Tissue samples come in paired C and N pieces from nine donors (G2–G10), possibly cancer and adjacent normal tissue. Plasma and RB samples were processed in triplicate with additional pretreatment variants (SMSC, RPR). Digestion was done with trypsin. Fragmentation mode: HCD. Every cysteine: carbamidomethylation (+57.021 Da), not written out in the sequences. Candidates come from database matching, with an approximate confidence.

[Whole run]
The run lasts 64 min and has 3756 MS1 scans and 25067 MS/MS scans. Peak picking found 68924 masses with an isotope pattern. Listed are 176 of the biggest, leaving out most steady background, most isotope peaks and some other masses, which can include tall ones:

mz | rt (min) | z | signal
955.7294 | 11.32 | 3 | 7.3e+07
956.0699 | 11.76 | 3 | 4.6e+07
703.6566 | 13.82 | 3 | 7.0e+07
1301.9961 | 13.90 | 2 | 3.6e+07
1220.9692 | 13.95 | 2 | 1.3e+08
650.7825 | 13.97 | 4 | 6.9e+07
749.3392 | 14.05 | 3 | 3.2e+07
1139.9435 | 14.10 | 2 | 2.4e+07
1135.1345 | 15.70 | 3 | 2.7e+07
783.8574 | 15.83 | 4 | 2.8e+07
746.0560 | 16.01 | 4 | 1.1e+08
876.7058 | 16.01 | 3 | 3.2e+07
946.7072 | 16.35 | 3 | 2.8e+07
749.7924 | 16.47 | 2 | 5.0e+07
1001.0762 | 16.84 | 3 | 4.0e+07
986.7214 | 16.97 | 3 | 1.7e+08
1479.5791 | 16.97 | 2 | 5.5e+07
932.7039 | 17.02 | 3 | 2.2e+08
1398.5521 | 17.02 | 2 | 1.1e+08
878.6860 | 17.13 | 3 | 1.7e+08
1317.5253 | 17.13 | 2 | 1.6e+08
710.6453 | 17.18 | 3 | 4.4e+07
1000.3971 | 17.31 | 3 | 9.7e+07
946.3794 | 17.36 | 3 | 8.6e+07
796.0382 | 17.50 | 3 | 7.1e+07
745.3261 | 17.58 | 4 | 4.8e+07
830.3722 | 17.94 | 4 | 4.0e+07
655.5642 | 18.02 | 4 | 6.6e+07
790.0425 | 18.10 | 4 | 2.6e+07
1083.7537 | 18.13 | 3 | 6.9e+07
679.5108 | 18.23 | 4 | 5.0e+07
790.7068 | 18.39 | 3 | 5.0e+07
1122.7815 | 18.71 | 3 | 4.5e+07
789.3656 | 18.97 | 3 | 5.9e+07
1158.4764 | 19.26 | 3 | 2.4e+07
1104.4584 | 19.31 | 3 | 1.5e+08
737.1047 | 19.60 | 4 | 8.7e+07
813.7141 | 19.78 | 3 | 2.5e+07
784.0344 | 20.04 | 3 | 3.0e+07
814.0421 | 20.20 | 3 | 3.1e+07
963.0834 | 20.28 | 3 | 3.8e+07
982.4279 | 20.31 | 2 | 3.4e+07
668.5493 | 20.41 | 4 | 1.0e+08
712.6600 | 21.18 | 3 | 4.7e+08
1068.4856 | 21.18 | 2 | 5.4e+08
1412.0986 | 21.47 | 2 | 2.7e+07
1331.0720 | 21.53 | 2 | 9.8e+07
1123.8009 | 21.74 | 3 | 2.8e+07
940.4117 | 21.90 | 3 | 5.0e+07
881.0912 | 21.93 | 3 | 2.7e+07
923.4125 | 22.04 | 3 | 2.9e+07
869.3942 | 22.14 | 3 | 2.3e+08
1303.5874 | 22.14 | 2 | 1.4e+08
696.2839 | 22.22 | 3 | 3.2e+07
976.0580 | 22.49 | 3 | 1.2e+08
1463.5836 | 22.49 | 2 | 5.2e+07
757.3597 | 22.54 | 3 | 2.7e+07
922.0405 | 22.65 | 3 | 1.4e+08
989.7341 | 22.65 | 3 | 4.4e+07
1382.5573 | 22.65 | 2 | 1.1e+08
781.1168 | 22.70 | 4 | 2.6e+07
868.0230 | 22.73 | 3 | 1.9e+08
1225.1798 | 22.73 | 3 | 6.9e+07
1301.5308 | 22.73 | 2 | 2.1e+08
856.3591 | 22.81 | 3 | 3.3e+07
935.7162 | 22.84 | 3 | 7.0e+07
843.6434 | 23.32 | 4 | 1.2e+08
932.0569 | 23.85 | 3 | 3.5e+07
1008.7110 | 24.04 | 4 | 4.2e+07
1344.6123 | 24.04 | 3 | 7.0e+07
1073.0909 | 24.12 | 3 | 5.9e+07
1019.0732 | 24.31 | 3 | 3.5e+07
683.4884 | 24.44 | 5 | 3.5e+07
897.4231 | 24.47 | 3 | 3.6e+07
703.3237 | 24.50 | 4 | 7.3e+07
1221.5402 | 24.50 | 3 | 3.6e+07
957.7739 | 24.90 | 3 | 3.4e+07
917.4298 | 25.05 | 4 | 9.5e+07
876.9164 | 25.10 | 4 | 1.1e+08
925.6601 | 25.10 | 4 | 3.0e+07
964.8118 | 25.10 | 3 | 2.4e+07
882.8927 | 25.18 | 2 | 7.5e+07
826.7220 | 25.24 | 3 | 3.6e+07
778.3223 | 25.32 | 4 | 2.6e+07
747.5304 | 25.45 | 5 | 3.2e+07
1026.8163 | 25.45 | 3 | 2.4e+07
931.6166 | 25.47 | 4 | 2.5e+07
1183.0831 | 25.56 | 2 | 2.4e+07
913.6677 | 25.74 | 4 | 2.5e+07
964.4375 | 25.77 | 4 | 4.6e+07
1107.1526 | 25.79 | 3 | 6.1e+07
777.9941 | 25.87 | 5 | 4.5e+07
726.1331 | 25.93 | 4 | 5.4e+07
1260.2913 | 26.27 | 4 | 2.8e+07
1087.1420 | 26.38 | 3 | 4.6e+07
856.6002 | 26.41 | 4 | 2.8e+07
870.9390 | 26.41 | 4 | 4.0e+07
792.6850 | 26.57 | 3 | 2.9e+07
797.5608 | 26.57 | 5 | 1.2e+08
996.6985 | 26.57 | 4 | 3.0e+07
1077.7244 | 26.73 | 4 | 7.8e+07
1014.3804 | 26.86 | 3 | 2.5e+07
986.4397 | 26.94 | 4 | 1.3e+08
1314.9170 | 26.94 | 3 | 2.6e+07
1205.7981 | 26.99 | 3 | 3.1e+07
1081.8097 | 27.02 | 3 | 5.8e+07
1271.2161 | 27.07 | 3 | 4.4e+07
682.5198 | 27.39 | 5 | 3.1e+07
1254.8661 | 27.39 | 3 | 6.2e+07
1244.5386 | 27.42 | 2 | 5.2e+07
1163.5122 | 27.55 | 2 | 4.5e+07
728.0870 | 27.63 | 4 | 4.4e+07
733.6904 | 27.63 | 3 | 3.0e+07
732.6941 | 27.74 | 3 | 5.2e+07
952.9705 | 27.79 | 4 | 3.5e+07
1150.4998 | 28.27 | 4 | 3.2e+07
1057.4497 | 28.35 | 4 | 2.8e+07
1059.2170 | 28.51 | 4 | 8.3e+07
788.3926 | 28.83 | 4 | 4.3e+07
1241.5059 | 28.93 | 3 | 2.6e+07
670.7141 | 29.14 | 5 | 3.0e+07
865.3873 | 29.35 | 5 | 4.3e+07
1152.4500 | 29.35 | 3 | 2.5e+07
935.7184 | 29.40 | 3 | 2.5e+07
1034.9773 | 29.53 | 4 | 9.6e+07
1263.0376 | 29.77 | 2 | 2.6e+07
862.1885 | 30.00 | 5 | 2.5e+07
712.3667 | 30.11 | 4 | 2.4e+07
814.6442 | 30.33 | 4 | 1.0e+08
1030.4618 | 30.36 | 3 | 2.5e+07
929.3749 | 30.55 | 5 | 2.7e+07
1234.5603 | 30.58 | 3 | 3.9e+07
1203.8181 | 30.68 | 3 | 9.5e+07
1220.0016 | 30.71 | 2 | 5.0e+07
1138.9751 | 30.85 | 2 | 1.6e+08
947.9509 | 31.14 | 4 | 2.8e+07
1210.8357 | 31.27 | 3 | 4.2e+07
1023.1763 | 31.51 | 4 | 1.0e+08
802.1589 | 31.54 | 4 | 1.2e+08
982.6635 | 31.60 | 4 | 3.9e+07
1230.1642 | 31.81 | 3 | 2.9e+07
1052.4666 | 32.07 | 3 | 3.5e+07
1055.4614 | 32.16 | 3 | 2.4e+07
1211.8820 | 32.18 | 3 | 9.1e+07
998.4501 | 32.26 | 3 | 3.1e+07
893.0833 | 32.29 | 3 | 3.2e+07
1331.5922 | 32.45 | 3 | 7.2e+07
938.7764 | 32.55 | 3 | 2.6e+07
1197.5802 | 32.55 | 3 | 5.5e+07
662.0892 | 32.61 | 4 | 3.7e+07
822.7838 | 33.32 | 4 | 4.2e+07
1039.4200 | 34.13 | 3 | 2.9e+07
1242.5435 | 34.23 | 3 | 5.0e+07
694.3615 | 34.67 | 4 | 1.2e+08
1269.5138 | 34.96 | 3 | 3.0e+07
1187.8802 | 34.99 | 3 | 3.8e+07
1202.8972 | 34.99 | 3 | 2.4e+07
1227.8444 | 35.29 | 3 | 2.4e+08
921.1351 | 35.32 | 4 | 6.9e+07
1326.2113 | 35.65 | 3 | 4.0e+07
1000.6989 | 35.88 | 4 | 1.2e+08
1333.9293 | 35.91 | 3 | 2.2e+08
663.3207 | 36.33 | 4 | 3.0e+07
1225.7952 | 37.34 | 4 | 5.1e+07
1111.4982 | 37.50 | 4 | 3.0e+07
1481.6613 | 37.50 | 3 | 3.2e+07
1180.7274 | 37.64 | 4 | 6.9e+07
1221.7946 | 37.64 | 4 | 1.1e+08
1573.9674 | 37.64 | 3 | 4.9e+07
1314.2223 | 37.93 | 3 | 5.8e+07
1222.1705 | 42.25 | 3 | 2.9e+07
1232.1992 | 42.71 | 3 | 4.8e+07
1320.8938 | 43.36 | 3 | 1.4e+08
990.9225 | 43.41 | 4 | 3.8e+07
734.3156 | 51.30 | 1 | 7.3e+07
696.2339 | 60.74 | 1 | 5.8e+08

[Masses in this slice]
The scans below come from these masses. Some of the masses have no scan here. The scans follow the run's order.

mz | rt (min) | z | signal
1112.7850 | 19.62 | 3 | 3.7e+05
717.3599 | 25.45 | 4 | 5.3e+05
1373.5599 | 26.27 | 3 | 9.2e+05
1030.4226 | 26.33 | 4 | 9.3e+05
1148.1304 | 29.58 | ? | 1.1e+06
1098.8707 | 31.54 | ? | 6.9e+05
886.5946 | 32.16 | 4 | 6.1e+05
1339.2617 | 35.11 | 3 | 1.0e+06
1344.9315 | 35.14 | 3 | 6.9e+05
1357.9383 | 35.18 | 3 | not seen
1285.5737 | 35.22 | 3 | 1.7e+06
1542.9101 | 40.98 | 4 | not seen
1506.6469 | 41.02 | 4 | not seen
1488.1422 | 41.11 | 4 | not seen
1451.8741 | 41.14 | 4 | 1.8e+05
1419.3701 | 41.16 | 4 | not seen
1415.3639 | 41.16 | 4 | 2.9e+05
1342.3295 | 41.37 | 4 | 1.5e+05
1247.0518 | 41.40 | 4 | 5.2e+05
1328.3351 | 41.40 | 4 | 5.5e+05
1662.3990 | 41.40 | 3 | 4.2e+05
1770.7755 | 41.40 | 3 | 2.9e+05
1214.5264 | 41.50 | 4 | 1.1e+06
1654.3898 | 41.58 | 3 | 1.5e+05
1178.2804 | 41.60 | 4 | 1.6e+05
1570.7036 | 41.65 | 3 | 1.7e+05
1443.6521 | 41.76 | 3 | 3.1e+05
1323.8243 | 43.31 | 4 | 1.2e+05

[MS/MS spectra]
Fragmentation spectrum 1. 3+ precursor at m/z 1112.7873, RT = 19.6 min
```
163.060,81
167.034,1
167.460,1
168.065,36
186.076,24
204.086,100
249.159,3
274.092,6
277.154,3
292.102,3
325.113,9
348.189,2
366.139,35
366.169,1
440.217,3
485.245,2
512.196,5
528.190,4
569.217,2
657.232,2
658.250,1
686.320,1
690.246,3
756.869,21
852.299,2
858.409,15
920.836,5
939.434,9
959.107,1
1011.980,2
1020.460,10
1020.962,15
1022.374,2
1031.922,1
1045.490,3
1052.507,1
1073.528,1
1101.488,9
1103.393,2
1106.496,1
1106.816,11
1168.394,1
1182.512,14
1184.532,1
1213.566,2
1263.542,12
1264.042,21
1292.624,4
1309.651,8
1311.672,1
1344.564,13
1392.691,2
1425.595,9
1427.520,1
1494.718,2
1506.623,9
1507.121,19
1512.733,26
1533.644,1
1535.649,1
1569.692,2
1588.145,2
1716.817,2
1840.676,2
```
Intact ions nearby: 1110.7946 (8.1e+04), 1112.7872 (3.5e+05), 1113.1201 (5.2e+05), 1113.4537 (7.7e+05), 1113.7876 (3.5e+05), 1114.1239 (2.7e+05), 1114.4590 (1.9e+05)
Fragment matches: 348.189 = y3+ +SNK; 485.245 = y4+ +H; 686.320 = y6+ +SN; 277.154 = b2+ +YL; 440.217 = b3+ +Y; 249.159 = a2+; 168.065 = ox HexNAc-2H2O; 186.076 = ox HexNAc-H2O; 204.086 = ox HexNAc; 366.139 = ox HexHexNAc; 528.190 = ox Hex2HexNAc; 756.869 = Y1++; 858.409 = Y2++; 939.434 = Y3++; 1020.460 = Y4++; 1101.488 = Y5++; 1309.651 = Y0+; 1512.733 = Y1+; 1020.962 = Y4++ iso1
Assignment: YLYLASNHSNK carrying about 2027 Da of N-glycan of unsettled composition [good]

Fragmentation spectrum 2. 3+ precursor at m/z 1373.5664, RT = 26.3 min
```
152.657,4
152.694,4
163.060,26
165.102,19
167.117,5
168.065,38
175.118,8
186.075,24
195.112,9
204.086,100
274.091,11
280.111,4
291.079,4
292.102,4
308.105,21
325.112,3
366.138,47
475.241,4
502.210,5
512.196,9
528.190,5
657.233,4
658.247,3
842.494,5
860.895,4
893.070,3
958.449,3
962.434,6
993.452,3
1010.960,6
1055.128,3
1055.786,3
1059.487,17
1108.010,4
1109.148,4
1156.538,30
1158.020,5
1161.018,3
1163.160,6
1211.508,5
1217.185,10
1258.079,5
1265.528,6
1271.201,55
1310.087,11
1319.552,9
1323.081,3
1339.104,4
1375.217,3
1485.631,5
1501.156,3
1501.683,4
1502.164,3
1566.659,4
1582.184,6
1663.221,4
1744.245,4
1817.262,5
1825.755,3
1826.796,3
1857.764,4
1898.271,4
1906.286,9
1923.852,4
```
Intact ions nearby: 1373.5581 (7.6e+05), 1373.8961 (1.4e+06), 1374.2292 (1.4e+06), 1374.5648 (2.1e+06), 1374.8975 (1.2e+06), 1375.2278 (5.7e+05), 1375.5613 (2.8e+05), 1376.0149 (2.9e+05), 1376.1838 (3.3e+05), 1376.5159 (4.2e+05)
Fragment matches: none made
Assignment: no confident match

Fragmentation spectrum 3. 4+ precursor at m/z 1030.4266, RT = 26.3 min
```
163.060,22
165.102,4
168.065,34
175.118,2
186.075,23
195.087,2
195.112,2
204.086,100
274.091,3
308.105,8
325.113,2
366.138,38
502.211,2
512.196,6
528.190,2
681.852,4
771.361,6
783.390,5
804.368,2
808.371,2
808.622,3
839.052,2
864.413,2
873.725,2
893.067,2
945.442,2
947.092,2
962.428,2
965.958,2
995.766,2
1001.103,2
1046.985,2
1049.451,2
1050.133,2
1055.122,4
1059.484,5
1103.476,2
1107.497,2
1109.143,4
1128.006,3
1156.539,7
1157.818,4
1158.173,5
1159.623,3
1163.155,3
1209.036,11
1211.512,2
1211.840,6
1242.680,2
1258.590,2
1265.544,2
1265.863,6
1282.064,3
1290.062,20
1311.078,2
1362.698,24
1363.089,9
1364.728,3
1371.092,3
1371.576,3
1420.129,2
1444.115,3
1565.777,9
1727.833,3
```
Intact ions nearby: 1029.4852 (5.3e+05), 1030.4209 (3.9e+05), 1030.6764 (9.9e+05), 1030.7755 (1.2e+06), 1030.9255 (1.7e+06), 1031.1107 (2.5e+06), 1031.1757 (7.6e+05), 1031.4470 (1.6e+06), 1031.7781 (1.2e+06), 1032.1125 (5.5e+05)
Fragment matches: none made
Assignment: no peptide assigned

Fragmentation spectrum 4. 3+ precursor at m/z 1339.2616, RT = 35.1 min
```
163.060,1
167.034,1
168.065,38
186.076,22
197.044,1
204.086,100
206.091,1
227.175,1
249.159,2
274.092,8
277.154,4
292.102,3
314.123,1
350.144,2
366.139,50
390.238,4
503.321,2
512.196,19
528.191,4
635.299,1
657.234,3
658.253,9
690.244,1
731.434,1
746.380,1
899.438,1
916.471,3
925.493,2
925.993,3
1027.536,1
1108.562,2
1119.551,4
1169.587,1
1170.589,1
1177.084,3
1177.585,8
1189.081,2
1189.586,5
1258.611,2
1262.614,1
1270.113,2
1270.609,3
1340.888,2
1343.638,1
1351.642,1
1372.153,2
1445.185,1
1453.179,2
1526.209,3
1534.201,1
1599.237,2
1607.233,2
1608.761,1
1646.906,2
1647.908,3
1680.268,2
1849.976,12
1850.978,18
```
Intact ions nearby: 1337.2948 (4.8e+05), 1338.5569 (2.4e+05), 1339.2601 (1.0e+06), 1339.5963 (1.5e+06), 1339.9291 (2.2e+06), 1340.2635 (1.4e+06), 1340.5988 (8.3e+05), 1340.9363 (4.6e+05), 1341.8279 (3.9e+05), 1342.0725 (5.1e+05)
Fragment matches: 635.299 = y6+; 916.471 = y9+ +PAI; 277.154 = b2+ +YI; 390.238 = b3+ +I; 503.321 = b4+ +I; 731.434 = b6+ +LD; 899.438 = y9-NH3+; 249.159 = a2+; 168.065 = ox HexNAc-2H2O; 186.076 = ox HexNAc-H2O; 204.086 = ox HexNAc; 274.092 = ox NeuAc-H2O; 292.102 = ox NeuAc; 366.139 = ox HexHexNAc; 512.196 = ox HexHexNAcFuc; 528.191 = ox Hex2HexNAc; 657.234 = ox HexHexNAcNeuAc; 925.493 = Y1++; 1189.081 = Y4++; 1270.113 = Y5++; 1646.906 = Y0+; 1849.976 = Y1+; 227.175 = II internal; 925.993 = Y1++ iso1; 1189.586 = Y4++ iso1; 1270.609 = Y5++ iso1; 1647.908 = Y0+ iso1; 1850.978 = Y1+ iso1
Assignment: YIIILDPAISGNETK, glycosylated (about 2368 Da of glycan, composition uncertain), taking the precursor as the M+1 isotope peak [good]

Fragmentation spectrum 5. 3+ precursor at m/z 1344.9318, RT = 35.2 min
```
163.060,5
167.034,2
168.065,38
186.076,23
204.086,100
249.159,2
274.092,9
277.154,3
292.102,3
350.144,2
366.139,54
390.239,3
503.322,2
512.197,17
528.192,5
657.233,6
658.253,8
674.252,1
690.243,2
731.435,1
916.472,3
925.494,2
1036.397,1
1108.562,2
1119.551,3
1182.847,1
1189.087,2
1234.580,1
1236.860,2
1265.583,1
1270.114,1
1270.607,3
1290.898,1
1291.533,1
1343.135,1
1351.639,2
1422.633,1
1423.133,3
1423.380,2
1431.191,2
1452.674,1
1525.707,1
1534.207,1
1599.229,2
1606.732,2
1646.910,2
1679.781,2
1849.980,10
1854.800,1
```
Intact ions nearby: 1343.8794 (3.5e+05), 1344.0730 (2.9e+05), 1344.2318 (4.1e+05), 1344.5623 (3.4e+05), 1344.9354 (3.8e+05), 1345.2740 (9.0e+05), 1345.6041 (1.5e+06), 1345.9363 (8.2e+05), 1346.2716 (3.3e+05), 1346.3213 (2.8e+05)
Fragment matches: 916.472 = y9+; 277.154 = b2+ +YI; 390.239 = b3+ +I; 503.322 = b4+ +I; 731.435 = b6+ +LD; 249.159 = a2+; 168.065 = ox HexNAc-2H2O; 186.076 = ox HexNAc-H2O; 204.086 = ox HexNAc; 366.139 = ox HexHexNAc; 512.197 = ox HexHexNAcFuc; 528.192 = ox Hex2HexNAc; 925.494 = Y1++; 1189.087 = Y4++; 1270.114 = Y5++; 1646.910 = Y0+; 1849.980 = Y1+; 1270.607 = Y5++ iso1
Assignment: YIIILDPAISGNETK, glycosylated (about 2385 Da of glycan, composition uncertain), taking the precursor as the M+1 isotope peak [good]

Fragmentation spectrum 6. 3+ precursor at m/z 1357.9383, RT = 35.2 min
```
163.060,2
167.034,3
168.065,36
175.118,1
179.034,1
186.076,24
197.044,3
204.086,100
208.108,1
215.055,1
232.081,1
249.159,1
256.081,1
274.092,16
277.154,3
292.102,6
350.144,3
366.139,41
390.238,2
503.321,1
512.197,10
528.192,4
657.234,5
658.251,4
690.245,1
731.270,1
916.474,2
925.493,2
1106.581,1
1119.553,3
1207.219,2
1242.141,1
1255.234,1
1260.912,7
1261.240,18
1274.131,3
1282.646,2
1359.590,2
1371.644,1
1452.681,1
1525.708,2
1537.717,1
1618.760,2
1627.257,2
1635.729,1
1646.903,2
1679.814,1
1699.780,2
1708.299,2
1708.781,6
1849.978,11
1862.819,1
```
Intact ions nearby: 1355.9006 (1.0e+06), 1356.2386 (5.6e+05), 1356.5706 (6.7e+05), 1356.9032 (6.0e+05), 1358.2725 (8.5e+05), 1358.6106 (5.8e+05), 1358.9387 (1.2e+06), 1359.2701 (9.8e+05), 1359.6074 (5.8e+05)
Fragment matches: 916.474 = y9+; 277.154 = b2+ +YI; 390.238 = b3+ +I; 503.321 = b4+ +I; 249.159 = a2+; 168.065 = ox HexNAc-2H2O; 186.076 = ox HexNAc-H2O; 204.086 = ox HexNAc; 274.092 = ox NeuAc-H2O; 292.102 = ox NeuAc; 366.139 = ox HexHexNAc; 512.197 = ox HexHexNAcFuc; 528.192 = ox Hex2HexNAc; 657.234 = ox HexHexNAcNeuAc; 925.493 = Y1++; 1646.903 = Y0+; 1849.978 = Y1+
Assignment: YIIILDPAISGNETK plus an N-glycan near 2425 Da; its composition is open [good]

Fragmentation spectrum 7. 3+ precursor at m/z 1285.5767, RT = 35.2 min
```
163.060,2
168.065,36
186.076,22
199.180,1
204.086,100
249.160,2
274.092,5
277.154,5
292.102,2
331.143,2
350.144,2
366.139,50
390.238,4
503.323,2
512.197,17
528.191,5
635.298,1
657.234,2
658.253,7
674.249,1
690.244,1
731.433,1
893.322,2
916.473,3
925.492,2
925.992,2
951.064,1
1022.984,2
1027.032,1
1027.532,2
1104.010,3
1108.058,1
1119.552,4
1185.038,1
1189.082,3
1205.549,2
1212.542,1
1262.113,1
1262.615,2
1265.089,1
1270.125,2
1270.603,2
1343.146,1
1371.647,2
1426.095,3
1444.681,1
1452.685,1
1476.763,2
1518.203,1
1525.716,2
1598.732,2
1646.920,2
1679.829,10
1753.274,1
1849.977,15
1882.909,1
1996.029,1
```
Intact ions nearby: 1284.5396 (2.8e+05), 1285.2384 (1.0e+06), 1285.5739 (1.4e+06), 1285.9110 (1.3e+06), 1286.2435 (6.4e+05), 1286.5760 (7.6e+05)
Fragment matches: 635.298 = y6+; 916.473 = y9+ +PAI; 277.154 = b2+ +YI; 390.238 = b3+ +I; 503.323 = b4+ +I; 731.433 = b6+ +LD; 249.160 = a2+; 168.065 = ox HexNAc-2H2O; 186.076 = ox HexNAc-H2O; 204.086 = ox HexNAc; 274.092 = ox NeuAc-H2O; 292.102 = ox NeuAc; 366.139 = ox HexHexNAc; 512.197 = ox HexHexNAcFuc; 528.191 = ox Hex2HexNAc; 657.234 = ox HexHexNAcNeuAc; 925.492 = Y1++; 1027.032 = Y2++; 1108.058 = Y3++; 1189.082 = Y4++; 1849.977 = Y1+; 1996.029 = Y1+Fuc+; 925.992 = Y1++ iso1; 1027.532 = Y2++ iso1
Assignment: YIIILDPAISGNETK, glycosylated (about 2206 Da of glycan, composition uncertain), taking the precursor as the M+2 isotope peak [good]

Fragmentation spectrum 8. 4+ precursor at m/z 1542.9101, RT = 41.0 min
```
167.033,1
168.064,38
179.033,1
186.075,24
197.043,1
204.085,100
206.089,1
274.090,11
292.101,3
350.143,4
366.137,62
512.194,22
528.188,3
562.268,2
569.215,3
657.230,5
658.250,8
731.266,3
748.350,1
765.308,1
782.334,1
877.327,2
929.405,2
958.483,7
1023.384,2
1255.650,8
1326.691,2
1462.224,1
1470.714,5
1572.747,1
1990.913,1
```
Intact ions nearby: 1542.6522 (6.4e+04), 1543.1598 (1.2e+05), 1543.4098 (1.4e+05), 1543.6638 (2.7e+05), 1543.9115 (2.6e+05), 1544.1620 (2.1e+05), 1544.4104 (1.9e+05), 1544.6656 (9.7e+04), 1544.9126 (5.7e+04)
Fragment matches: none made
Assignment: none found

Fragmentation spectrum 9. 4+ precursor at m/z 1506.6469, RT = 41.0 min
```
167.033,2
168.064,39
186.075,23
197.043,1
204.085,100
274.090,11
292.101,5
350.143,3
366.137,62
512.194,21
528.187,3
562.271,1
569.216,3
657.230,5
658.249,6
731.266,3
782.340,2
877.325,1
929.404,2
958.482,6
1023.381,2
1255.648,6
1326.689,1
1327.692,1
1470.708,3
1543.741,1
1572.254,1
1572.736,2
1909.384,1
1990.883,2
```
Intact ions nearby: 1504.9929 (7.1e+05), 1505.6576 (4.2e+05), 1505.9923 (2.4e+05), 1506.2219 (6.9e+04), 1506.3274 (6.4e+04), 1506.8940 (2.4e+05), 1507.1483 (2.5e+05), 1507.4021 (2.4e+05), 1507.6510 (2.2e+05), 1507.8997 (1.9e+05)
Fragment matches: 562.271 = y5+; 958.482 = y8+ +PIW; 1255.648 = y11+ +PSI; 1326.689 = y12+ +A; 782.340 = b7+; 929.404 = b8+ +F; 168.064 = ox HexNAc-2H2O; 186.075 = ox HexNAc-H2O; 204.085 = ox HexNAc; 274.090 = ox NeuAc-H2O; 292.101 = ox NeuAc; 366.137 = ox HexHexNAc; 512.194 = ox HexHexNAcFuc; 528.187 = ox Hex2HexNAc; 657.230 = ox HexHexNAcNeuAc; 1470.708 = Y1++; 1543.741 = Y1+Fuc++; 1572.254 = Y2++; 1327.692 = y12+ iso1
Assignment: NPNNDQVFPN(HexNAc7Hex7Fuc1NeuAc2)GTLAPSIPIWGGSWR picked at isotope +2 [good]

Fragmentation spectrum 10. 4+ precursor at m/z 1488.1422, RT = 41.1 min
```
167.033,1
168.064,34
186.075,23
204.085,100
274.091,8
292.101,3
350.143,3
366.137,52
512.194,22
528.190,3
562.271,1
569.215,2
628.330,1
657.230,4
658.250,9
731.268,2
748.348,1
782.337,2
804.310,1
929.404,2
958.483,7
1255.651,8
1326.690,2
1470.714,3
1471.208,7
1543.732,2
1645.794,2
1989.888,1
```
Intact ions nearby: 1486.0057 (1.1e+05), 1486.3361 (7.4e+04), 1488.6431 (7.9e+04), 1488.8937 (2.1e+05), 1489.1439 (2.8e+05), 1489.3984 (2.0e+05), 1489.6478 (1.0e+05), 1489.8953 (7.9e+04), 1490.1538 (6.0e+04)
Fragment matches: 562.271 = y5+; 748.348 = y6+ +W; 958.483 = y8+ +PI; 1255.651 = y11+ +PSI; 628.330 = y11++; 1326.690 = y12+ +A; 782.337 = b7+; 929.404 = b8+ +F; 168.064 = ox HexNAc-2H2O; 186.075 = ox HexNAc-H2O; 204.085 = ox HexNAc; 274.091 = ox NeuAc-H2O; 292.101 = ox NeuAc; 366.137 = ox HexHexNAc; 512.194 = ox HexHexNAcFuc; 528.190 = ox Hex2HexNAc; 657.230 = ox HexHexNAcNeuAc; 1470.714 = Y1++; 1543.732 = Y1+Fuc++; 1471.208 = Y1++ iso1
Assignment: NPNNDQVFPNGTLAPSIPIWGGSWR, glycosylated (about 3211 Da of glycan, composition uncertain), taking the precursor as the M+1 isotope peak [good]

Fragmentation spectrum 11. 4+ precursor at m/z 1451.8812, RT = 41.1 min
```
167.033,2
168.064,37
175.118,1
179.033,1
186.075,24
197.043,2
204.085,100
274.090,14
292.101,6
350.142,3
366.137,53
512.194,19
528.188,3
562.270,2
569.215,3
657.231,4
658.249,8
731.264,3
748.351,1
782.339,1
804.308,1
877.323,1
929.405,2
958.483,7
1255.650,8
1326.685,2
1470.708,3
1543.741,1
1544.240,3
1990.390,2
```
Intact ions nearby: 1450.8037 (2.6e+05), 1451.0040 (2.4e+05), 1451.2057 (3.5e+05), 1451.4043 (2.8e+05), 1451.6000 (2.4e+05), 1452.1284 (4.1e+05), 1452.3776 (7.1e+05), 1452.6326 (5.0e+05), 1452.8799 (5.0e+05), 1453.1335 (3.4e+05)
Fragment matches: 175.118 = y1+ +R; 562.270 = y5+; 748.351 = y6+ +W; 958.483 = y8+ +PI; 1255.650 = y11+ +PSI; 1326.685 = y12+ +A; 782.339 = b7+; 929.405 = b8+ +F; 168.064 = ox HexNAc-2H2O; 186.075 = ox HexNAc-H2O; 204.085 = ox HexNAc; 274.090 = ox NeuAc-H2O; 292.101 = ox NeuAc; 366.137 = ox HexHexNAc; 512.194 = ox HexHexNAcFuc; 528.188 = ox Hex2HexNAc; 657.231 = ox HexHexNAcNeuAc; 1470.708 = Y1++; 1543.741 = Y1+Fuc++; 1544.240 = Y1+Fuc++ iso1
Assignment: NPNNDQVFPNGTLAPSIPIWGGSWR plus an N-glycan near 3065 Da; its composition is open, taking the precursor as the M+2 isotope peak [good]

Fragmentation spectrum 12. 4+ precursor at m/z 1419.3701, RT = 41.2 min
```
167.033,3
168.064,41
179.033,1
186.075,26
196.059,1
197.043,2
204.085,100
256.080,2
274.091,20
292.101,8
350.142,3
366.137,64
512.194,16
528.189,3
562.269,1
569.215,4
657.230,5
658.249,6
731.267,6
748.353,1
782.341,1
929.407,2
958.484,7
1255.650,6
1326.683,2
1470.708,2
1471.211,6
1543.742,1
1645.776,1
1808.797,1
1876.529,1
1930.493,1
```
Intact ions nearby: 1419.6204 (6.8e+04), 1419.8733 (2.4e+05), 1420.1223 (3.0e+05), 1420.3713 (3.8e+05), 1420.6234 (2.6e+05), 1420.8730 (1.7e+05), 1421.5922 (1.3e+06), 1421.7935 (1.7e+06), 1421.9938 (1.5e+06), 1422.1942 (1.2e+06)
Fragment matches: 562.269 = y5+; 748.353 = y6+ +W; 958.484 = y8+ +PI; 1255.650 = y11+ +PSI; 1326.683 = y12+ +A; 782.341 = b7+; 929.407 = b8+ +F; 168.064 = ox HexNAc-2H2O; 186.075 = ox HexNAc-H2O; 204.085 = ox HexNAc; 274.091 = ox NeuAc-H2O; 292.101 = ox NeuAc; 366.137 = ox HexHexNAc; 512.194 = ox HexHexNAcFuc; 528.189 = ox Hex2HexNAc; 657.230 = ox HexHexNAcNeuAc; 1470.708 = Y1++; 1543.742 = Y1+Fuc++; 1471.211 = Y1++ iso1
Assignment: NPNNDQVFPNGTLAPSIPIWGGSWR, glycosylated (about 2936 Da of glycan, composition uncertain), taking the precursor as the M+1 isotope peak [good]

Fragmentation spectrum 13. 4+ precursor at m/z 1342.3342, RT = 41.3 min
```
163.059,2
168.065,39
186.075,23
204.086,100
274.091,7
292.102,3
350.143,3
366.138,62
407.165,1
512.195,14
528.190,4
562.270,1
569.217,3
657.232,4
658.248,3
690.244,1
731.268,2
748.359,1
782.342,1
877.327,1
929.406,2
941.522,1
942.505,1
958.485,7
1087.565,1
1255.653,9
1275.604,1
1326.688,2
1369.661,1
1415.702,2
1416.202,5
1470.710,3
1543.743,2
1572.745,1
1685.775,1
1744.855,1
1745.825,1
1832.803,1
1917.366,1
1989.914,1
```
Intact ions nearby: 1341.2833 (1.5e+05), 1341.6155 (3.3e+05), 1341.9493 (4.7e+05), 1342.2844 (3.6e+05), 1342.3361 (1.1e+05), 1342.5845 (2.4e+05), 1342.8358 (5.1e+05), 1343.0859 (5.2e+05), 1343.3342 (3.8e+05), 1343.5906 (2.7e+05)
Fragment matches: 562.270 = y5+; 958.485 = y8+ +PIW; 1255.653 = y11+ +PSI; 1326.688 = y12+ +A; 782.342 = b7+; 929.406 = b8+ +F; 168.065 = ox HexNAc-2H2O; 186.075 = ox HexNAc-H2O; 204.086 = ox HexNAc; 274.091 = ox NeuAc-H2O; 292.102 = ox NeuAc; 366.138 = ox HexHexNAc; 512.195 = ox HexHexNAcFuc; 528.190 = ox Hex2HexNAc; 657.232 = ox HexHexNAcNeuAc; 1470.710 = Y1++; 1543.743 = Y1+Fuc++
Assignment: NPNNDQVFPN(HexNAc6Hex6Fuc1NeuAc1)GTLAPSIPIWGGSWR picked at isotope +1 [good]

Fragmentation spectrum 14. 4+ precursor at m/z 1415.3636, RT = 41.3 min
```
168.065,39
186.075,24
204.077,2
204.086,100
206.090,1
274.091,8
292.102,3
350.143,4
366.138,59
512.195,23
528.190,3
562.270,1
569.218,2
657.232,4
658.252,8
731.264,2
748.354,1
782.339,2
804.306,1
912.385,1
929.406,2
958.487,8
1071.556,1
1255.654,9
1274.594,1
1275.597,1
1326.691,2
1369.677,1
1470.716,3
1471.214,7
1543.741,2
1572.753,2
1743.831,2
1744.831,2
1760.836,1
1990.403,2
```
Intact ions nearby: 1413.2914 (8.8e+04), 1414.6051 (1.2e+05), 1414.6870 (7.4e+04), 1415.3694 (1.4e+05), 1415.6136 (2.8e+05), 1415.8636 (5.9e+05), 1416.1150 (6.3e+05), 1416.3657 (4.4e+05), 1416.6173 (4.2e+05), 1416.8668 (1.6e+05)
Fragment matches: 562.270 = y5+; 748.354 = y6+ +W; 958.487 = y8+ +PI; 1255.654 = y11+ +PSI; 1326.691 = y12+ +A; 782.339 = b7+; 929.406 = b8+ +F; 912.385 = b8-NH3+; 168.065 = ox HexNAc-2H2O; 186.075 = ox HexNAc-H2O; 204.086 = ox HexNAc; 274.091 = ox NeuAc-H2O; 292.102 = ox NeuAc; 366.138 = ox HexHexNAc; 512.195 = ox HexHexNAcFuc; 528.190 = ox Hex2HexNAc; 657.232 = ox HexHexNAcNeuAc; 1470.716 = Y1++; 1543.741 = Y1+Fuc++; 1471.214 = Y1++ iso1
Assignment: NPNNDQVFPN(HexNAc6Hex6Fuc1NeuAc2)GTLAPSIPIWGGSWR picked at isotope +2 [good]

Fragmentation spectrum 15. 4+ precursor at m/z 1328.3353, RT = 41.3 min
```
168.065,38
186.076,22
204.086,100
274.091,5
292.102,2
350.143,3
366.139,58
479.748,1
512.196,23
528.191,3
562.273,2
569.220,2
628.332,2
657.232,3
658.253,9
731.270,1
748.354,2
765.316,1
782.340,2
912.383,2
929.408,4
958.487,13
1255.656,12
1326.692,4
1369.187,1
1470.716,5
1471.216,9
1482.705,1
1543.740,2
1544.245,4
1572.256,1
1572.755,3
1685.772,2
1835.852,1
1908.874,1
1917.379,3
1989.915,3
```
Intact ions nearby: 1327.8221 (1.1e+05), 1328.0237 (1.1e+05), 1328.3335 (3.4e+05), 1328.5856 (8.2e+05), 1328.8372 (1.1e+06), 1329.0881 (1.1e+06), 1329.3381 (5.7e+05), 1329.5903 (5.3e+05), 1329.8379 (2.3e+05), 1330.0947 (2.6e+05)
Fragment matches: 562.273 = y5+; 748.354 = y6+ +W; 958.487 = y8+ +PI; 479.748 = y8++; 1255.656 = y11+ +PSI; 628.332 = y11++; 1326.692 = y12+ +A; 782.340 = b7+; 929.408 = b8+ +F; 1482.705 = b14+; 765.316 = b7-NH3+; 912.383 = b8-NH3+; 168.065 = ox HexNAc-2H2O; 186.076 = ox HexNAc-H2O; 204.086 = ox HexNAc; 274.091 = ox NeuAc-H2O; 292.102 = ox NeuAc; 366.139 = ox HexHexNAc; 512.196 = ox HexHexNAcFuc; 528.191 = ox Hex2HexNAc; 657.232 = ox HexHexNAcNeuAc; 1369.187 = Y0++; 1470.716 = Y1++; 1543.740 = Y1+Fuc++; 1572.256 = Y2++; 1471.216 = Y1++ iso1; 1544.245 = Y1+Fuc++ iso1; 1572.755 = Y2++ iso1
Assignment: NPNNDQVFPNGTLAPSIPIWGGSWR plus an N-glycan near 2571 Da; its composition is open, taking the precursor as the M+2 isotope peak [good]

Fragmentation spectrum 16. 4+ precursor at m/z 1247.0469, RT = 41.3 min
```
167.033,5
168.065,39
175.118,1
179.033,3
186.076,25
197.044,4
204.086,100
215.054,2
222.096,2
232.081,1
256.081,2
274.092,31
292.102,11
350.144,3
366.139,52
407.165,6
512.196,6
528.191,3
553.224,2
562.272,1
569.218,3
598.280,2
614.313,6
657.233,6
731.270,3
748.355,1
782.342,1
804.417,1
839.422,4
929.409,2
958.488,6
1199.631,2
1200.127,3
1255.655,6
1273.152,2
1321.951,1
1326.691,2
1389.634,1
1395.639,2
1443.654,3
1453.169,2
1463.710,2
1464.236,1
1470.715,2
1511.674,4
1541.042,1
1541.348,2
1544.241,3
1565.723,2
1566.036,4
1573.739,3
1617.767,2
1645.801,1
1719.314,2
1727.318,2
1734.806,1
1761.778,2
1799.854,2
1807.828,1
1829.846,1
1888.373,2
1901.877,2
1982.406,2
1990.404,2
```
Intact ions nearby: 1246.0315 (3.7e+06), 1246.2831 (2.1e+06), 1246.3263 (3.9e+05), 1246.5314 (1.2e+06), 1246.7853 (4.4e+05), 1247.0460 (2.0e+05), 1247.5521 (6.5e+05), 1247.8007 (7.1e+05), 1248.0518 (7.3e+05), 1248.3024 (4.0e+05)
Fragment matches: none made
Assignment: no peptide assigned

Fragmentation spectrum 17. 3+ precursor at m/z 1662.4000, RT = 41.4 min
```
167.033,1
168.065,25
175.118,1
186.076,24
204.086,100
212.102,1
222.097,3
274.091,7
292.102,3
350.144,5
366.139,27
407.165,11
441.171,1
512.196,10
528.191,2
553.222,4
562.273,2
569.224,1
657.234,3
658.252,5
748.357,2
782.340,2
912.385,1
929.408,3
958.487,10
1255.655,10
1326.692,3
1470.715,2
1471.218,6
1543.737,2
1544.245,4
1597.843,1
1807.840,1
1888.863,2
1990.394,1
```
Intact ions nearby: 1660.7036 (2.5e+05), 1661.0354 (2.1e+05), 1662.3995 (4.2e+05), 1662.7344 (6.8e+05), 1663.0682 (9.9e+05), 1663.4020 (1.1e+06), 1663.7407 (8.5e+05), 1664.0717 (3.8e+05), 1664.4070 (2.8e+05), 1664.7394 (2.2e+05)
Fragment matches: 175.118 = y1+ +R; 562.273 = y5+; 748.357 = y6+ +W; 958.487 = y8+ +PI; 1255.655 = y11+ +PSI; 1326.692 = y12+ +A; 1597.843 = y15+ +GTL; 212.102 = b2+ +NP; 782.340 = b7+; 929.408 = b8+ +F; 912.385 = b8-NH3+; 168.065 = ox HexNAc-2H2O; 186.076 = ox HexNAc-H2O; 204.086 = ox HexNAc; 274.091 = ox NeuAc-H2O; 292.102 = ox NeuAc; 366.139 = ox HexHexNAc; 512.196 = ox HexHexNAcFuc; 528.191 = ox Hex2HexNAc; 657.234 = ox HexHexNAcNeuAc; 1470.715 = Y1++; 1543.737 = Y1+Fuc++; 441.171 = PNND internal; 1471.218 = Y1++ iso1; 1544.245 = Y1+Fuc++ iso1
Assignment: NPNNDQVFPNGTLAPSIPIWGGSWR, glycosylated (about 2247 Da of glycan, composition uncertain), taking the precursor as the M+1 isotope peak [good]

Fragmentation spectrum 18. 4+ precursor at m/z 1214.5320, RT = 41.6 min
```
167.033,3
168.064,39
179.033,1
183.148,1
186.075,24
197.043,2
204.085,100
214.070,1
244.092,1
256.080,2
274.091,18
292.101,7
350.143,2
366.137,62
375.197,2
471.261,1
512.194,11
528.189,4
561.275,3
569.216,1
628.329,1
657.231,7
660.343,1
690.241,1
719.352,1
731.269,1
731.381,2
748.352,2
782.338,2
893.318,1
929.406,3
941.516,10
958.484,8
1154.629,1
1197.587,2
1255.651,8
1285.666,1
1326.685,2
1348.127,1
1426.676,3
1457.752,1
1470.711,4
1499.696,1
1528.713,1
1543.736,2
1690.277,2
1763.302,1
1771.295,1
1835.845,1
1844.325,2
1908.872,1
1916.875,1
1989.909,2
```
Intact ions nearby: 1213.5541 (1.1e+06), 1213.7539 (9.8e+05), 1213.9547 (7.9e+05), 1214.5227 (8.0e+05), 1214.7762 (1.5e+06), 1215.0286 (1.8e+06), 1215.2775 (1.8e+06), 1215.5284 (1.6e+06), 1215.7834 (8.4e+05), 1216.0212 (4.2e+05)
Fragment matches: 748.352 = y6+; 958.484 = y8+ +PI; 1255.651 = y11+ +PSI; 628.329 = y11++; 1326.685 = y12+ +A; 782.338 = b7+; 929.406 = b8+ +F; 1197.587 = y22-H2O++; 168.064 = ox HexNAc-2H2O; 186.075 = ox HexNAc-H2O; 204.085 = ox HexNAc; 366.137 = ox HexHexNAc; 512.194 = ox HexHexNAcFuc; 528.189 = ox Hex2HexNAc; 1470.711 = Y1++; 1543.736 = Y1+Fuc++; 244.092 = DQ internal; 375.197 = QVF internal
Assignment: NPNNDQVFPNGTLAPSIPIWGGSWR plus an N-glycan near 2118 Da; its composition is open [good]

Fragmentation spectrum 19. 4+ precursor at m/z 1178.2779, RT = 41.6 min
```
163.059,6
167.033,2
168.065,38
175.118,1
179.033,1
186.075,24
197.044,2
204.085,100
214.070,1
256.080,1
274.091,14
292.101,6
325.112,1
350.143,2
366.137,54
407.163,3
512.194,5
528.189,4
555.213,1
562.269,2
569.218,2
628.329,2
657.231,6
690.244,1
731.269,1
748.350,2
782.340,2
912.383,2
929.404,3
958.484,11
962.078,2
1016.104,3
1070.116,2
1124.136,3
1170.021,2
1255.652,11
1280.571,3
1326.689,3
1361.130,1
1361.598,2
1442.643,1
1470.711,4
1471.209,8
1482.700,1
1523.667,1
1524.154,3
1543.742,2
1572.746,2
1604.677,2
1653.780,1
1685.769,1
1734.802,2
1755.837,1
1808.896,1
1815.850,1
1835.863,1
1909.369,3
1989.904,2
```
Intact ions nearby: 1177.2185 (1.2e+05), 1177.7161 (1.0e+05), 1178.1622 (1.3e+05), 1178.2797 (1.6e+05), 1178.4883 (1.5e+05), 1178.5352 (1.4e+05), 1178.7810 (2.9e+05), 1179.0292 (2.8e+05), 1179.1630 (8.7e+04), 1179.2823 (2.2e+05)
Fragment matches: 175.118 = y1+ +R; 562.269 = y5+; 748.350 = y6+ +W; 958.484 = y8+ +PI; 1255.652 = y11+ +PSI; 628.329 = y11++; 1326.689 = y12+ +A; 555.213 = b5+; 782.340 = b7+ +QV; 929.404 = b8+ +F; 1482.700 = b14+; 912.383 = b8-NH3+; 168.065 = ox HexNAc-2H2O; 186.075 = ox HexNAc-H2O; 204.085 = ox HexNAc; 366.137 = ox HexHexNAc; 512.194 = ox HexHexNAcFuc; 528.189 = ox Hex2HexNAc; 1470.711 = Y1++; 1543.742 = Y1+Fuc++; 1471.209 = Y1++ iso1
Assignment: NPNNDQVFPNGTLAPSIPIWGGSWR plus an N-glycan near 1972 Da; its composition is open, taking the precursor as the M+1 isotope peak [good]

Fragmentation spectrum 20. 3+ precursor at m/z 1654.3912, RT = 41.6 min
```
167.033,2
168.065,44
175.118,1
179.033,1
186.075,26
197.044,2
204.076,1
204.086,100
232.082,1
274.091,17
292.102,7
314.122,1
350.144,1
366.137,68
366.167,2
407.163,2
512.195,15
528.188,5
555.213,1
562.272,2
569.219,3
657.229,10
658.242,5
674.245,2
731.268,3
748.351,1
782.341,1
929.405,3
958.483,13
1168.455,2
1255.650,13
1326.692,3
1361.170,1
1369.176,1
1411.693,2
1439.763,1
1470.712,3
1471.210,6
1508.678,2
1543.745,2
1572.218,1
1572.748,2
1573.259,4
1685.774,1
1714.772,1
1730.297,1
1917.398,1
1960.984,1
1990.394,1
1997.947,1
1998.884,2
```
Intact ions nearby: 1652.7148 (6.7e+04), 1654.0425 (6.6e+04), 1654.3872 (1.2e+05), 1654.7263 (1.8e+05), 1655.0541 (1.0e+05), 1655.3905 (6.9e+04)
Fragment matches: 175.118 = y1+ +R; 562.272 = y5+; 748.351 = y6+ +W; 958.483 = y8+ +PI; 1255.650 = y11+ +PSI; 1326.692 = y12+ +A; 1439.763 = y13+ +L; 555.213 = b5+; 782.341 = b7+ +QV; 929.405 = b8+ +F; 366.167 = y6-NH3++; 168.065 = ox HexNAc-2H2O; 186.075 = ox HexNAc-H2O; 204.086 = ox HexNAc; 274.091 = ox NeuAc-H2O; 292.102 = ox NeuAc; 366.137 = ox HexHexNAc; 512.195 = ox HexHexNAcFuc; 528.188 = ox Hex2HexNAc; 657.229 = ox HexHexNAcNeuAc; 1369.176 = Y0++; 1470.712 = Y1++; 1543.745 = Y1+Fuc++; 1471.210 = Y1++ iso1
Assignment: NPNNDQVFPN(HexNAc4Hex6Fuc1NeuAc1)GTLAPSIPIWGGSWR picked at isotope +2 [good]

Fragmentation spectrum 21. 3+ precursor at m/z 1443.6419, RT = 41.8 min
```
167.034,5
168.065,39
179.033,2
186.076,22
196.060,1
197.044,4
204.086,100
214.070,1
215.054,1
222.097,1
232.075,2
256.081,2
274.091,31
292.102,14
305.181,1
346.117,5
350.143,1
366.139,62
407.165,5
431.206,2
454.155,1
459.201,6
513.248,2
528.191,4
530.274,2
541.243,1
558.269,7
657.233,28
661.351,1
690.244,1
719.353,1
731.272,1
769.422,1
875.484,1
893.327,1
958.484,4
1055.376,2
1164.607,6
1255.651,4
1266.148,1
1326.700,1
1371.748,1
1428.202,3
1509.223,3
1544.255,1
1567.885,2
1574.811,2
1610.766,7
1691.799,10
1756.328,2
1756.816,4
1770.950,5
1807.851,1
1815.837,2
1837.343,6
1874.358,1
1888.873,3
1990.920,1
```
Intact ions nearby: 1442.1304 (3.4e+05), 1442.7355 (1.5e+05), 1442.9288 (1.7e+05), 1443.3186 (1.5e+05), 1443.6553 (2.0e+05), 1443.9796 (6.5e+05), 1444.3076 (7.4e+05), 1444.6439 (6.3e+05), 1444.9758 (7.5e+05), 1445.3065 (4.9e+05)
Fragment matches: none made
Assignment: unidentified

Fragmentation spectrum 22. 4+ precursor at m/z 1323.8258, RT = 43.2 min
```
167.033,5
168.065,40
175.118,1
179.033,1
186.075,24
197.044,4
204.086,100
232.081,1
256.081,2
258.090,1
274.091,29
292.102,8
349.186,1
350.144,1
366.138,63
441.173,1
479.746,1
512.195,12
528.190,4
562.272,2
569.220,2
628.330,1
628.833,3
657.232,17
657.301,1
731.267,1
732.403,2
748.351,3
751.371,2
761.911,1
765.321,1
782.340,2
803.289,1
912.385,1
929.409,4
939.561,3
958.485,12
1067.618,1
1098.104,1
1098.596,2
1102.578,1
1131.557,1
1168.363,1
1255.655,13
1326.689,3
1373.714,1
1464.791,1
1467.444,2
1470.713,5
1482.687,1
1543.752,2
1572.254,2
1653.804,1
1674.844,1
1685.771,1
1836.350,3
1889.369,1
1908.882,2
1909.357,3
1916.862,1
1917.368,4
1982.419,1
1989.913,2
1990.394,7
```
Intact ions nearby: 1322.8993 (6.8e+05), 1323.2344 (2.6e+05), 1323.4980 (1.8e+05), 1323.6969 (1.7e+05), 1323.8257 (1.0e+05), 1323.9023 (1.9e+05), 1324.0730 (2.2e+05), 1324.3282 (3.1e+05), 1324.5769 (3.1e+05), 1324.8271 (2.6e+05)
Fragment matches: 175.118 = y1+ +R; 562.272 = y5+; 748.351 = y6+ +W; 958.485 = y8+ +PI; 479.746 = y8++; 1255.655 = y11+ +PSI; 628.330 = y11++; 1326.689 = y12+ +A; 782.340 = b7+; 929.409 = b8+ +F; 1482.687 = b14+; 761.911 = y14-H2O++; 912.385 = b8-NH3+; 168.065 = ox HexNAc-2H2O; 186.075 = ox HexNAc-H2O; 204.086 = ox HexNAc; 274.091 = ox NeuAc-H2O; 292.102 = ox NeuAc; 366.138 = ox HexHexNAc; 512.195 = ox HexHexNAcFuc; 528.190 = ox Hex2HexNAc; 657.232 = ox HexHexNAcNeuAc; 1470.713 = Y1++; 1543.752 = Y1+Fuc++; 1572.254 = Y2++; 441.173 = PNND internal; 628.833 = y11++ iso1
Assignment: NPNNDQVFPN(HexNAc5Hex5Fuc1NeuAc2)GTLAPSIPIWGGSWR picked at isotope +1 [good]

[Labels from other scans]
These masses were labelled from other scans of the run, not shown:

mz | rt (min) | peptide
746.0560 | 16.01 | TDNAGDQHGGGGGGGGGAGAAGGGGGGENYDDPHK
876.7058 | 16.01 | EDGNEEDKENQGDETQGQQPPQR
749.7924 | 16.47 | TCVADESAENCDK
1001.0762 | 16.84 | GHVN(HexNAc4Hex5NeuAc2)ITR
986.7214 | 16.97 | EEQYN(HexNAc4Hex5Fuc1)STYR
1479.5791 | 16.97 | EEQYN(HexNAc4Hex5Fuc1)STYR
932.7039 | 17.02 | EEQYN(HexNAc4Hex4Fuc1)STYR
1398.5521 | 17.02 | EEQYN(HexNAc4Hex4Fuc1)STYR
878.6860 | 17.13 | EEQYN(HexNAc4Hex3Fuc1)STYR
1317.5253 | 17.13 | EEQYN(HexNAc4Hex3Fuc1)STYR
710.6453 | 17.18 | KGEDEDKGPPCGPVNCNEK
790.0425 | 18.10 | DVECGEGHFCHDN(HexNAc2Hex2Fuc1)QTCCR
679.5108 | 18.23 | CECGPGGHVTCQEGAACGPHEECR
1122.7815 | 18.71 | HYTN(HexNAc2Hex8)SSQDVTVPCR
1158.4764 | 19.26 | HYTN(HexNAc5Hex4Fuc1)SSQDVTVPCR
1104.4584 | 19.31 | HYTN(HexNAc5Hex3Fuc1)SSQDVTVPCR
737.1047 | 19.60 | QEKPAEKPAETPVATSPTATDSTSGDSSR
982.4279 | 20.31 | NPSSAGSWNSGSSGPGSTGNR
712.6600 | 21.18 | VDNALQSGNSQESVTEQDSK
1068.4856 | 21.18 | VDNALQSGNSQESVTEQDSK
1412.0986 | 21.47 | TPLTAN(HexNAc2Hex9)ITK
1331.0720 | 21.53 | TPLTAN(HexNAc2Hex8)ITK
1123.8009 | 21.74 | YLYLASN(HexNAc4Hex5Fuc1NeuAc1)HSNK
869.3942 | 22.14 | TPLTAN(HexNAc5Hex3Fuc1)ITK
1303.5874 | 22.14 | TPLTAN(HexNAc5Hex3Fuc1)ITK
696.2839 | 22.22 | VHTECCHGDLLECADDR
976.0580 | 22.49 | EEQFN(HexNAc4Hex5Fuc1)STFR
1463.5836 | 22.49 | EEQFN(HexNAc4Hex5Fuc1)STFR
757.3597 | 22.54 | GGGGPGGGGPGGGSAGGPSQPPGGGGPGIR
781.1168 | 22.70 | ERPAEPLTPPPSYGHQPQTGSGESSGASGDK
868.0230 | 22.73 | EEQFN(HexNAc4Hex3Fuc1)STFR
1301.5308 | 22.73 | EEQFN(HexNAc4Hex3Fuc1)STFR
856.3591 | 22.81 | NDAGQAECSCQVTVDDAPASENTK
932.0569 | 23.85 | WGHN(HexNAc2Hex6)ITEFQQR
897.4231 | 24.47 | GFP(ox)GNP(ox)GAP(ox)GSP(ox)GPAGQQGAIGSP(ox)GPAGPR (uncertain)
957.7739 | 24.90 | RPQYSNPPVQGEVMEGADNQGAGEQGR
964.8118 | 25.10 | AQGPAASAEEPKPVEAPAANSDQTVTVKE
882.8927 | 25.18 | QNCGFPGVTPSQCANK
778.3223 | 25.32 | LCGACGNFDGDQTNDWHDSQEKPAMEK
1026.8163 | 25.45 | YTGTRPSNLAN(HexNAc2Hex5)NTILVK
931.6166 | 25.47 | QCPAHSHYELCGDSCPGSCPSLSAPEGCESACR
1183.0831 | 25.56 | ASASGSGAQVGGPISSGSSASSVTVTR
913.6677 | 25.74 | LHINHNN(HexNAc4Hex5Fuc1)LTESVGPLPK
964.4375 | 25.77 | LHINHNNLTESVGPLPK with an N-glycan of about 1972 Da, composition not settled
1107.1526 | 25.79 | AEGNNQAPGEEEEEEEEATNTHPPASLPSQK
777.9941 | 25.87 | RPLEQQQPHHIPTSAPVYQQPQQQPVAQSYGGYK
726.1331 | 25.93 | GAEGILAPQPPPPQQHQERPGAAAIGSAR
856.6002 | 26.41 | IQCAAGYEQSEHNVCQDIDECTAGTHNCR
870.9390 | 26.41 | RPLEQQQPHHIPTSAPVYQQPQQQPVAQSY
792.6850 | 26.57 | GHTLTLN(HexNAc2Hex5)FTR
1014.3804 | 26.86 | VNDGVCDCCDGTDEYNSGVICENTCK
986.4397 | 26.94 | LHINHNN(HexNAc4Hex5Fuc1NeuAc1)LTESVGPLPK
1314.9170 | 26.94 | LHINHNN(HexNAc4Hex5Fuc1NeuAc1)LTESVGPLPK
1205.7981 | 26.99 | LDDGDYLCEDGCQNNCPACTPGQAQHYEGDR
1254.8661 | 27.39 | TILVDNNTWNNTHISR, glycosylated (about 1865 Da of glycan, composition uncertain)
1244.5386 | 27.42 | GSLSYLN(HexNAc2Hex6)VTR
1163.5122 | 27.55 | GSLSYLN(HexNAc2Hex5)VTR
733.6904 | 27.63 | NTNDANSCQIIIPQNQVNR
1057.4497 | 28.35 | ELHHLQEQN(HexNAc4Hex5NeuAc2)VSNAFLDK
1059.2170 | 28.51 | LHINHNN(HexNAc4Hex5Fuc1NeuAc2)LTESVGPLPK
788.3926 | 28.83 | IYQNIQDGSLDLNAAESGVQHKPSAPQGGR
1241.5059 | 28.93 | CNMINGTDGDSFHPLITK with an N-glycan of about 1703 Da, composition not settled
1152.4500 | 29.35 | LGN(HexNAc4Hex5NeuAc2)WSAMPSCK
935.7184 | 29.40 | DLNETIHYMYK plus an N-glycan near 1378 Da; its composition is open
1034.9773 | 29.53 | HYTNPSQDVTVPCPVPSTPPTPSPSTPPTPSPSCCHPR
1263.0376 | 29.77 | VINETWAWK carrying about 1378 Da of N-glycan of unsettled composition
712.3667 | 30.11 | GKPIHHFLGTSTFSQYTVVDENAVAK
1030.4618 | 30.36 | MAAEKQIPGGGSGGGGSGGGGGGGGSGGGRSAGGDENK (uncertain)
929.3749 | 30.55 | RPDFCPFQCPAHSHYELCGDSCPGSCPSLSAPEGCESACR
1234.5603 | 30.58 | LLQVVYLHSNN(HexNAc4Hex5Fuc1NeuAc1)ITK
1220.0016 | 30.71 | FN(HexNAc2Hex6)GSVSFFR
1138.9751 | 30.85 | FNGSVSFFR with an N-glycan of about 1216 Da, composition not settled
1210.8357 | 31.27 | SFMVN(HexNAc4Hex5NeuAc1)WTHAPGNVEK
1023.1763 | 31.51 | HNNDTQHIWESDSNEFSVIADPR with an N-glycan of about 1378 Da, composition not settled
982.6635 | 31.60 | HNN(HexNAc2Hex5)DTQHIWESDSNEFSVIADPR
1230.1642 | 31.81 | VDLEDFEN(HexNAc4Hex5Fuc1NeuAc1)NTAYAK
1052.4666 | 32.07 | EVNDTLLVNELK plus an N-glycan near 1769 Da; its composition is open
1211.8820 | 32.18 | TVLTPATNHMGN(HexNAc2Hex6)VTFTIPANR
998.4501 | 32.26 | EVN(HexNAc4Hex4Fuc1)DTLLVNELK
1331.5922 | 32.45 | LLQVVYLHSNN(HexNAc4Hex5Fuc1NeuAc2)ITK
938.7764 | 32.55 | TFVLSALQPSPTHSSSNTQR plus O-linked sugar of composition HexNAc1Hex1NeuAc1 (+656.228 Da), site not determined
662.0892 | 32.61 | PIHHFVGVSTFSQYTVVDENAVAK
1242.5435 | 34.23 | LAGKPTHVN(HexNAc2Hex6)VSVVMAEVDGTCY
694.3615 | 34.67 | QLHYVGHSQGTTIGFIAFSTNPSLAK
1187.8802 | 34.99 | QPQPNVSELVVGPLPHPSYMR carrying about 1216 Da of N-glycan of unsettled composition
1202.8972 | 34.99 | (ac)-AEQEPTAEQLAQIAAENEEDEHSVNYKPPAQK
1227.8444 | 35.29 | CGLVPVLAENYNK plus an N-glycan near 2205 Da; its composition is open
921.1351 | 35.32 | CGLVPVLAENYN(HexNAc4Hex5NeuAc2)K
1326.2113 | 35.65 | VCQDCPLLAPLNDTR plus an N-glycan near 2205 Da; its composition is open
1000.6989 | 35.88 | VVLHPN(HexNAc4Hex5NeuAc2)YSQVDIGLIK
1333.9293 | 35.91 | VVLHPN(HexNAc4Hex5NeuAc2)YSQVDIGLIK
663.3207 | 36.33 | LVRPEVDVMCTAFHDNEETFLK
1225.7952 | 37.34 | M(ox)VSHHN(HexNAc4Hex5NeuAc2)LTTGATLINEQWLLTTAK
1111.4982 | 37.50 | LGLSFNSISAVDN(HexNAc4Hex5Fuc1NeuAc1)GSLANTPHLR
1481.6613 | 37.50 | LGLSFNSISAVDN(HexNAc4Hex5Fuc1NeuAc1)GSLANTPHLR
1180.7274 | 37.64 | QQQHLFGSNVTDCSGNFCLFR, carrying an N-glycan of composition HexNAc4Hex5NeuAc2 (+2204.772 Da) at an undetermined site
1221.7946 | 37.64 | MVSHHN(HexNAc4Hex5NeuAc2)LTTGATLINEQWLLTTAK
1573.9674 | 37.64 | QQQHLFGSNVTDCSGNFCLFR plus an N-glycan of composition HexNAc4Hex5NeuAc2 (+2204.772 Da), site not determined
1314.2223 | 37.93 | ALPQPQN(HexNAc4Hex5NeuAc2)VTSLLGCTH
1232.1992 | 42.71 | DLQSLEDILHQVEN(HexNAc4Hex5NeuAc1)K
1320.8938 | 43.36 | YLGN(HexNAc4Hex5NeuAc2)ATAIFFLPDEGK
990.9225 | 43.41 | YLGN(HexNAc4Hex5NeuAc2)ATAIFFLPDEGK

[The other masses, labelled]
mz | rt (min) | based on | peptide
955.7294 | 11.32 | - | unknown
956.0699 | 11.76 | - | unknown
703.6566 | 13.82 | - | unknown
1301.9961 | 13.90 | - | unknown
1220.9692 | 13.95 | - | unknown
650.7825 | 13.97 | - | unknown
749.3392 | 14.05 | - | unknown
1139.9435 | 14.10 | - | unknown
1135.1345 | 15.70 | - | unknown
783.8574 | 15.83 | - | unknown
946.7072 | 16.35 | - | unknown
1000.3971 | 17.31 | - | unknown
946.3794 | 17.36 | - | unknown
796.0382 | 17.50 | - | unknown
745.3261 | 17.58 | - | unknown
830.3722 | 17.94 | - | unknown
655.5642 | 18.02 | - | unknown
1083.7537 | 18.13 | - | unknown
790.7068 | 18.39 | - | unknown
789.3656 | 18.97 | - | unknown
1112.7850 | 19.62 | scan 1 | YLYLASNHSNK carrying about 2027 Da of N-glycan of unsettled composition
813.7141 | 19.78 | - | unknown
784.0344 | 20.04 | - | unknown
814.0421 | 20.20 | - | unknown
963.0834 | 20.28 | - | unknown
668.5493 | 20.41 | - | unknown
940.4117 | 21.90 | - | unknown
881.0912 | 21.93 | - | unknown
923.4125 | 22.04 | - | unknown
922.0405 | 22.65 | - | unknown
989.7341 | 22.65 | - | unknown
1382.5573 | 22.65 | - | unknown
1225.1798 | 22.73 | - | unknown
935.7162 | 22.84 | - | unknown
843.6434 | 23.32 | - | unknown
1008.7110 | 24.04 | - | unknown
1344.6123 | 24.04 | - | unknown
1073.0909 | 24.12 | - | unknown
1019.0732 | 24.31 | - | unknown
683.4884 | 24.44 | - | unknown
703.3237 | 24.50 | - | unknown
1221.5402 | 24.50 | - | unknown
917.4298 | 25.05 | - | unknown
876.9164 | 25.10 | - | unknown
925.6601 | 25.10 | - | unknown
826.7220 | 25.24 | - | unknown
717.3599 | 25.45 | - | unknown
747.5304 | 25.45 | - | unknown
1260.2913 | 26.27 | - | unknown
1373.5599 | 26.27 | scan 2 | unknown
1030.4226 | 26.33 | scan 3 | unknown
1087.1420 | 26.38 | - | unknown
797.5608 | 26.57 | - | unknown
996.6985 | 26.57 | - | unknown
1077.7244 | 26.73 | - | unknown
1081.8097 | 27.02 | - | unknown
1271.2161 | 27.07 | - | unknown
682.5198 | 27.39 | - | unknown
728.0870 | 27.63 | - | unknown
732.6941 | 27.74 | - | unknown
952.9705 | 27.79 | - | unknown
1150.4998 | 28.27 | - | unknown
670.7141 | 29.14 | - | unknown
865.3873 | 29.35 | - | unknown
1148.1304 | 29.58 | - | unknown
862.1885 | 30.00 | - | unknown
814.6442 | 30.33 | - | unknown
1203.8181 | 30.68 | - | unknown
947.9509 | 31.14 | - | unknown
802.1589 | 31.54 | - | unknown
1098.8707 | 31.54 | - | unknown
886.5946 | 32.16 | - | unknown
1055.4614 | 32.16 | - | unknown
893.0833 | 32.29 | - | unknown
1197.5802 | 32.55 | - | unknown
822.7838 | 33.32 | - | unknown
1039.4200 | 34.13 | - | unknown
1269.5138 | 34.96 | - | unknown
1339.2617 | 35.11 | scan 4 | YIIILDPAISGNETK with an N-glycan of about 2368 Da, composition not settled, taking the precursor as the M+1 isotope peak
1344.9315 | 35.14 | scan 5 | YIIILDPAISGNETK carrying about 2385 Da of N-glycan of unsettled composition, taking the precursor as the M+1 isotope peak
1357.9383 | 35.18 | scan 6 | YIIILDPAISGNETK with an N-glycan of about 2425 Da, composition not settled
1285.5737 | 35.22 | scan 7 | YIIILDPAISGNETK with an N-glycan of about 2206 Da, composition not settled, taking the precursor as the M+2 isotope peak
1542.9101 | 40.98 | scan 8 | unknown
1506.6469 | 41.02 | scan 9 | NPNNDQVFPN(HexNAc7Hex7Fuc1NeuAc2)GTLAPSIPIWGGSWR picked at isotope +2
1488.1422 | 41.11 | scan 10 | NPNNDQVFPNGTLAPSIPIWGGSWR, glycosylated (about 3211 Da of glycan, composition uncertain), taking the precursor as the M+1 isotope peak
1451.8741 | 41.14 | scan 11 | NPNNDQVFPNGTLAPSIPIWGGSWR plus an N-glycan near 3065 Da; its composition is open, taking the precursor as the M+2 isotope peak
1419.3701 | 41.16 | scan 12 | NPNNDQVFPNGTLAPSIPIWGGSWR, glycosylated (about 2936 Da of glycan, composition uncertain), taking the precursor as the M+1 isotope peak
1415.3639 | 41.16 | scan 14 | NPNNDQVFPN(HexNAc6Hex6Fuc1NeuAc2)GTLAPSIPIWGGSWR picked at isotope +2
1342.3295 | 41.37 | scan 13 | NPNNDQVFPN(HexNAc6Hex6Fuc1NeuAc1)GTLAPSIPIWGGSWR picked at isotope +1
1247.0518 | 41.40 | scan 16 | unknown
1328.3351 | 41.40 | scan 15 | NPNNDQVFPNGTLAPSIPIWGGSWR, glycosylated (about 2571 Da of glycan, composition uncertain), taking the precursor as the M+2 isotope peak
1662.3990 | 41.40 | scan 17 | NPNNDQVFPNGTLAPSIPIWGGSWR with an N-glycan of about 2247 Da, composition not settled, taking the precursor as the M+1 isotope peak
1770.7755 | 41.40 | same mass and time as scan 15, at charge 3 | NPNNDQVFPNGTLAPSIPIWGGSWR, glycosylated (about 2571 Da of glycan, composition uncertain), taking the precursor as the M+2 isotope peak
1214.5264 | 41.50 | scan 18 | NPNNDQVFPNGTLAPSIPIWGGSWR, glycosylated (about 2118 Da of glycan, composition uncertain)
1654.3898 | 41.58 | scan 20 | NPNNDQVFPN(HexNAc4Hex6Fuc1NeuAc1)GTLAPSIPIWGGSWR picked at isotope +2
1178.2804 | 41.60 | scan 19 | NPNNDQVFPNGTLAPSIPIWGGSWR carrying about 1972 Da of N-glycan of unsettled composition, taking the precursor as the M+1 isotope peak
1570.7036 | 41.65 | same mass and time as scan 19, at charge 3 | NPNNDQVFPNGTLAPSIPIWGGSWR plus an N-glycan near 1972 Da; its composition is open, taking the precursor as the M+1 isotope peak
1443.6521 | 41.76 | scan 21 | unknown
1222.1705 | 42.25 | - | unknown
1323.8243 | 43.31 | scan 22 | NPNNDQVFPN(HexNAc5Hex5Fuc1NeuAc2)GTLAPSIPIWGGSWR picked at isotope +1
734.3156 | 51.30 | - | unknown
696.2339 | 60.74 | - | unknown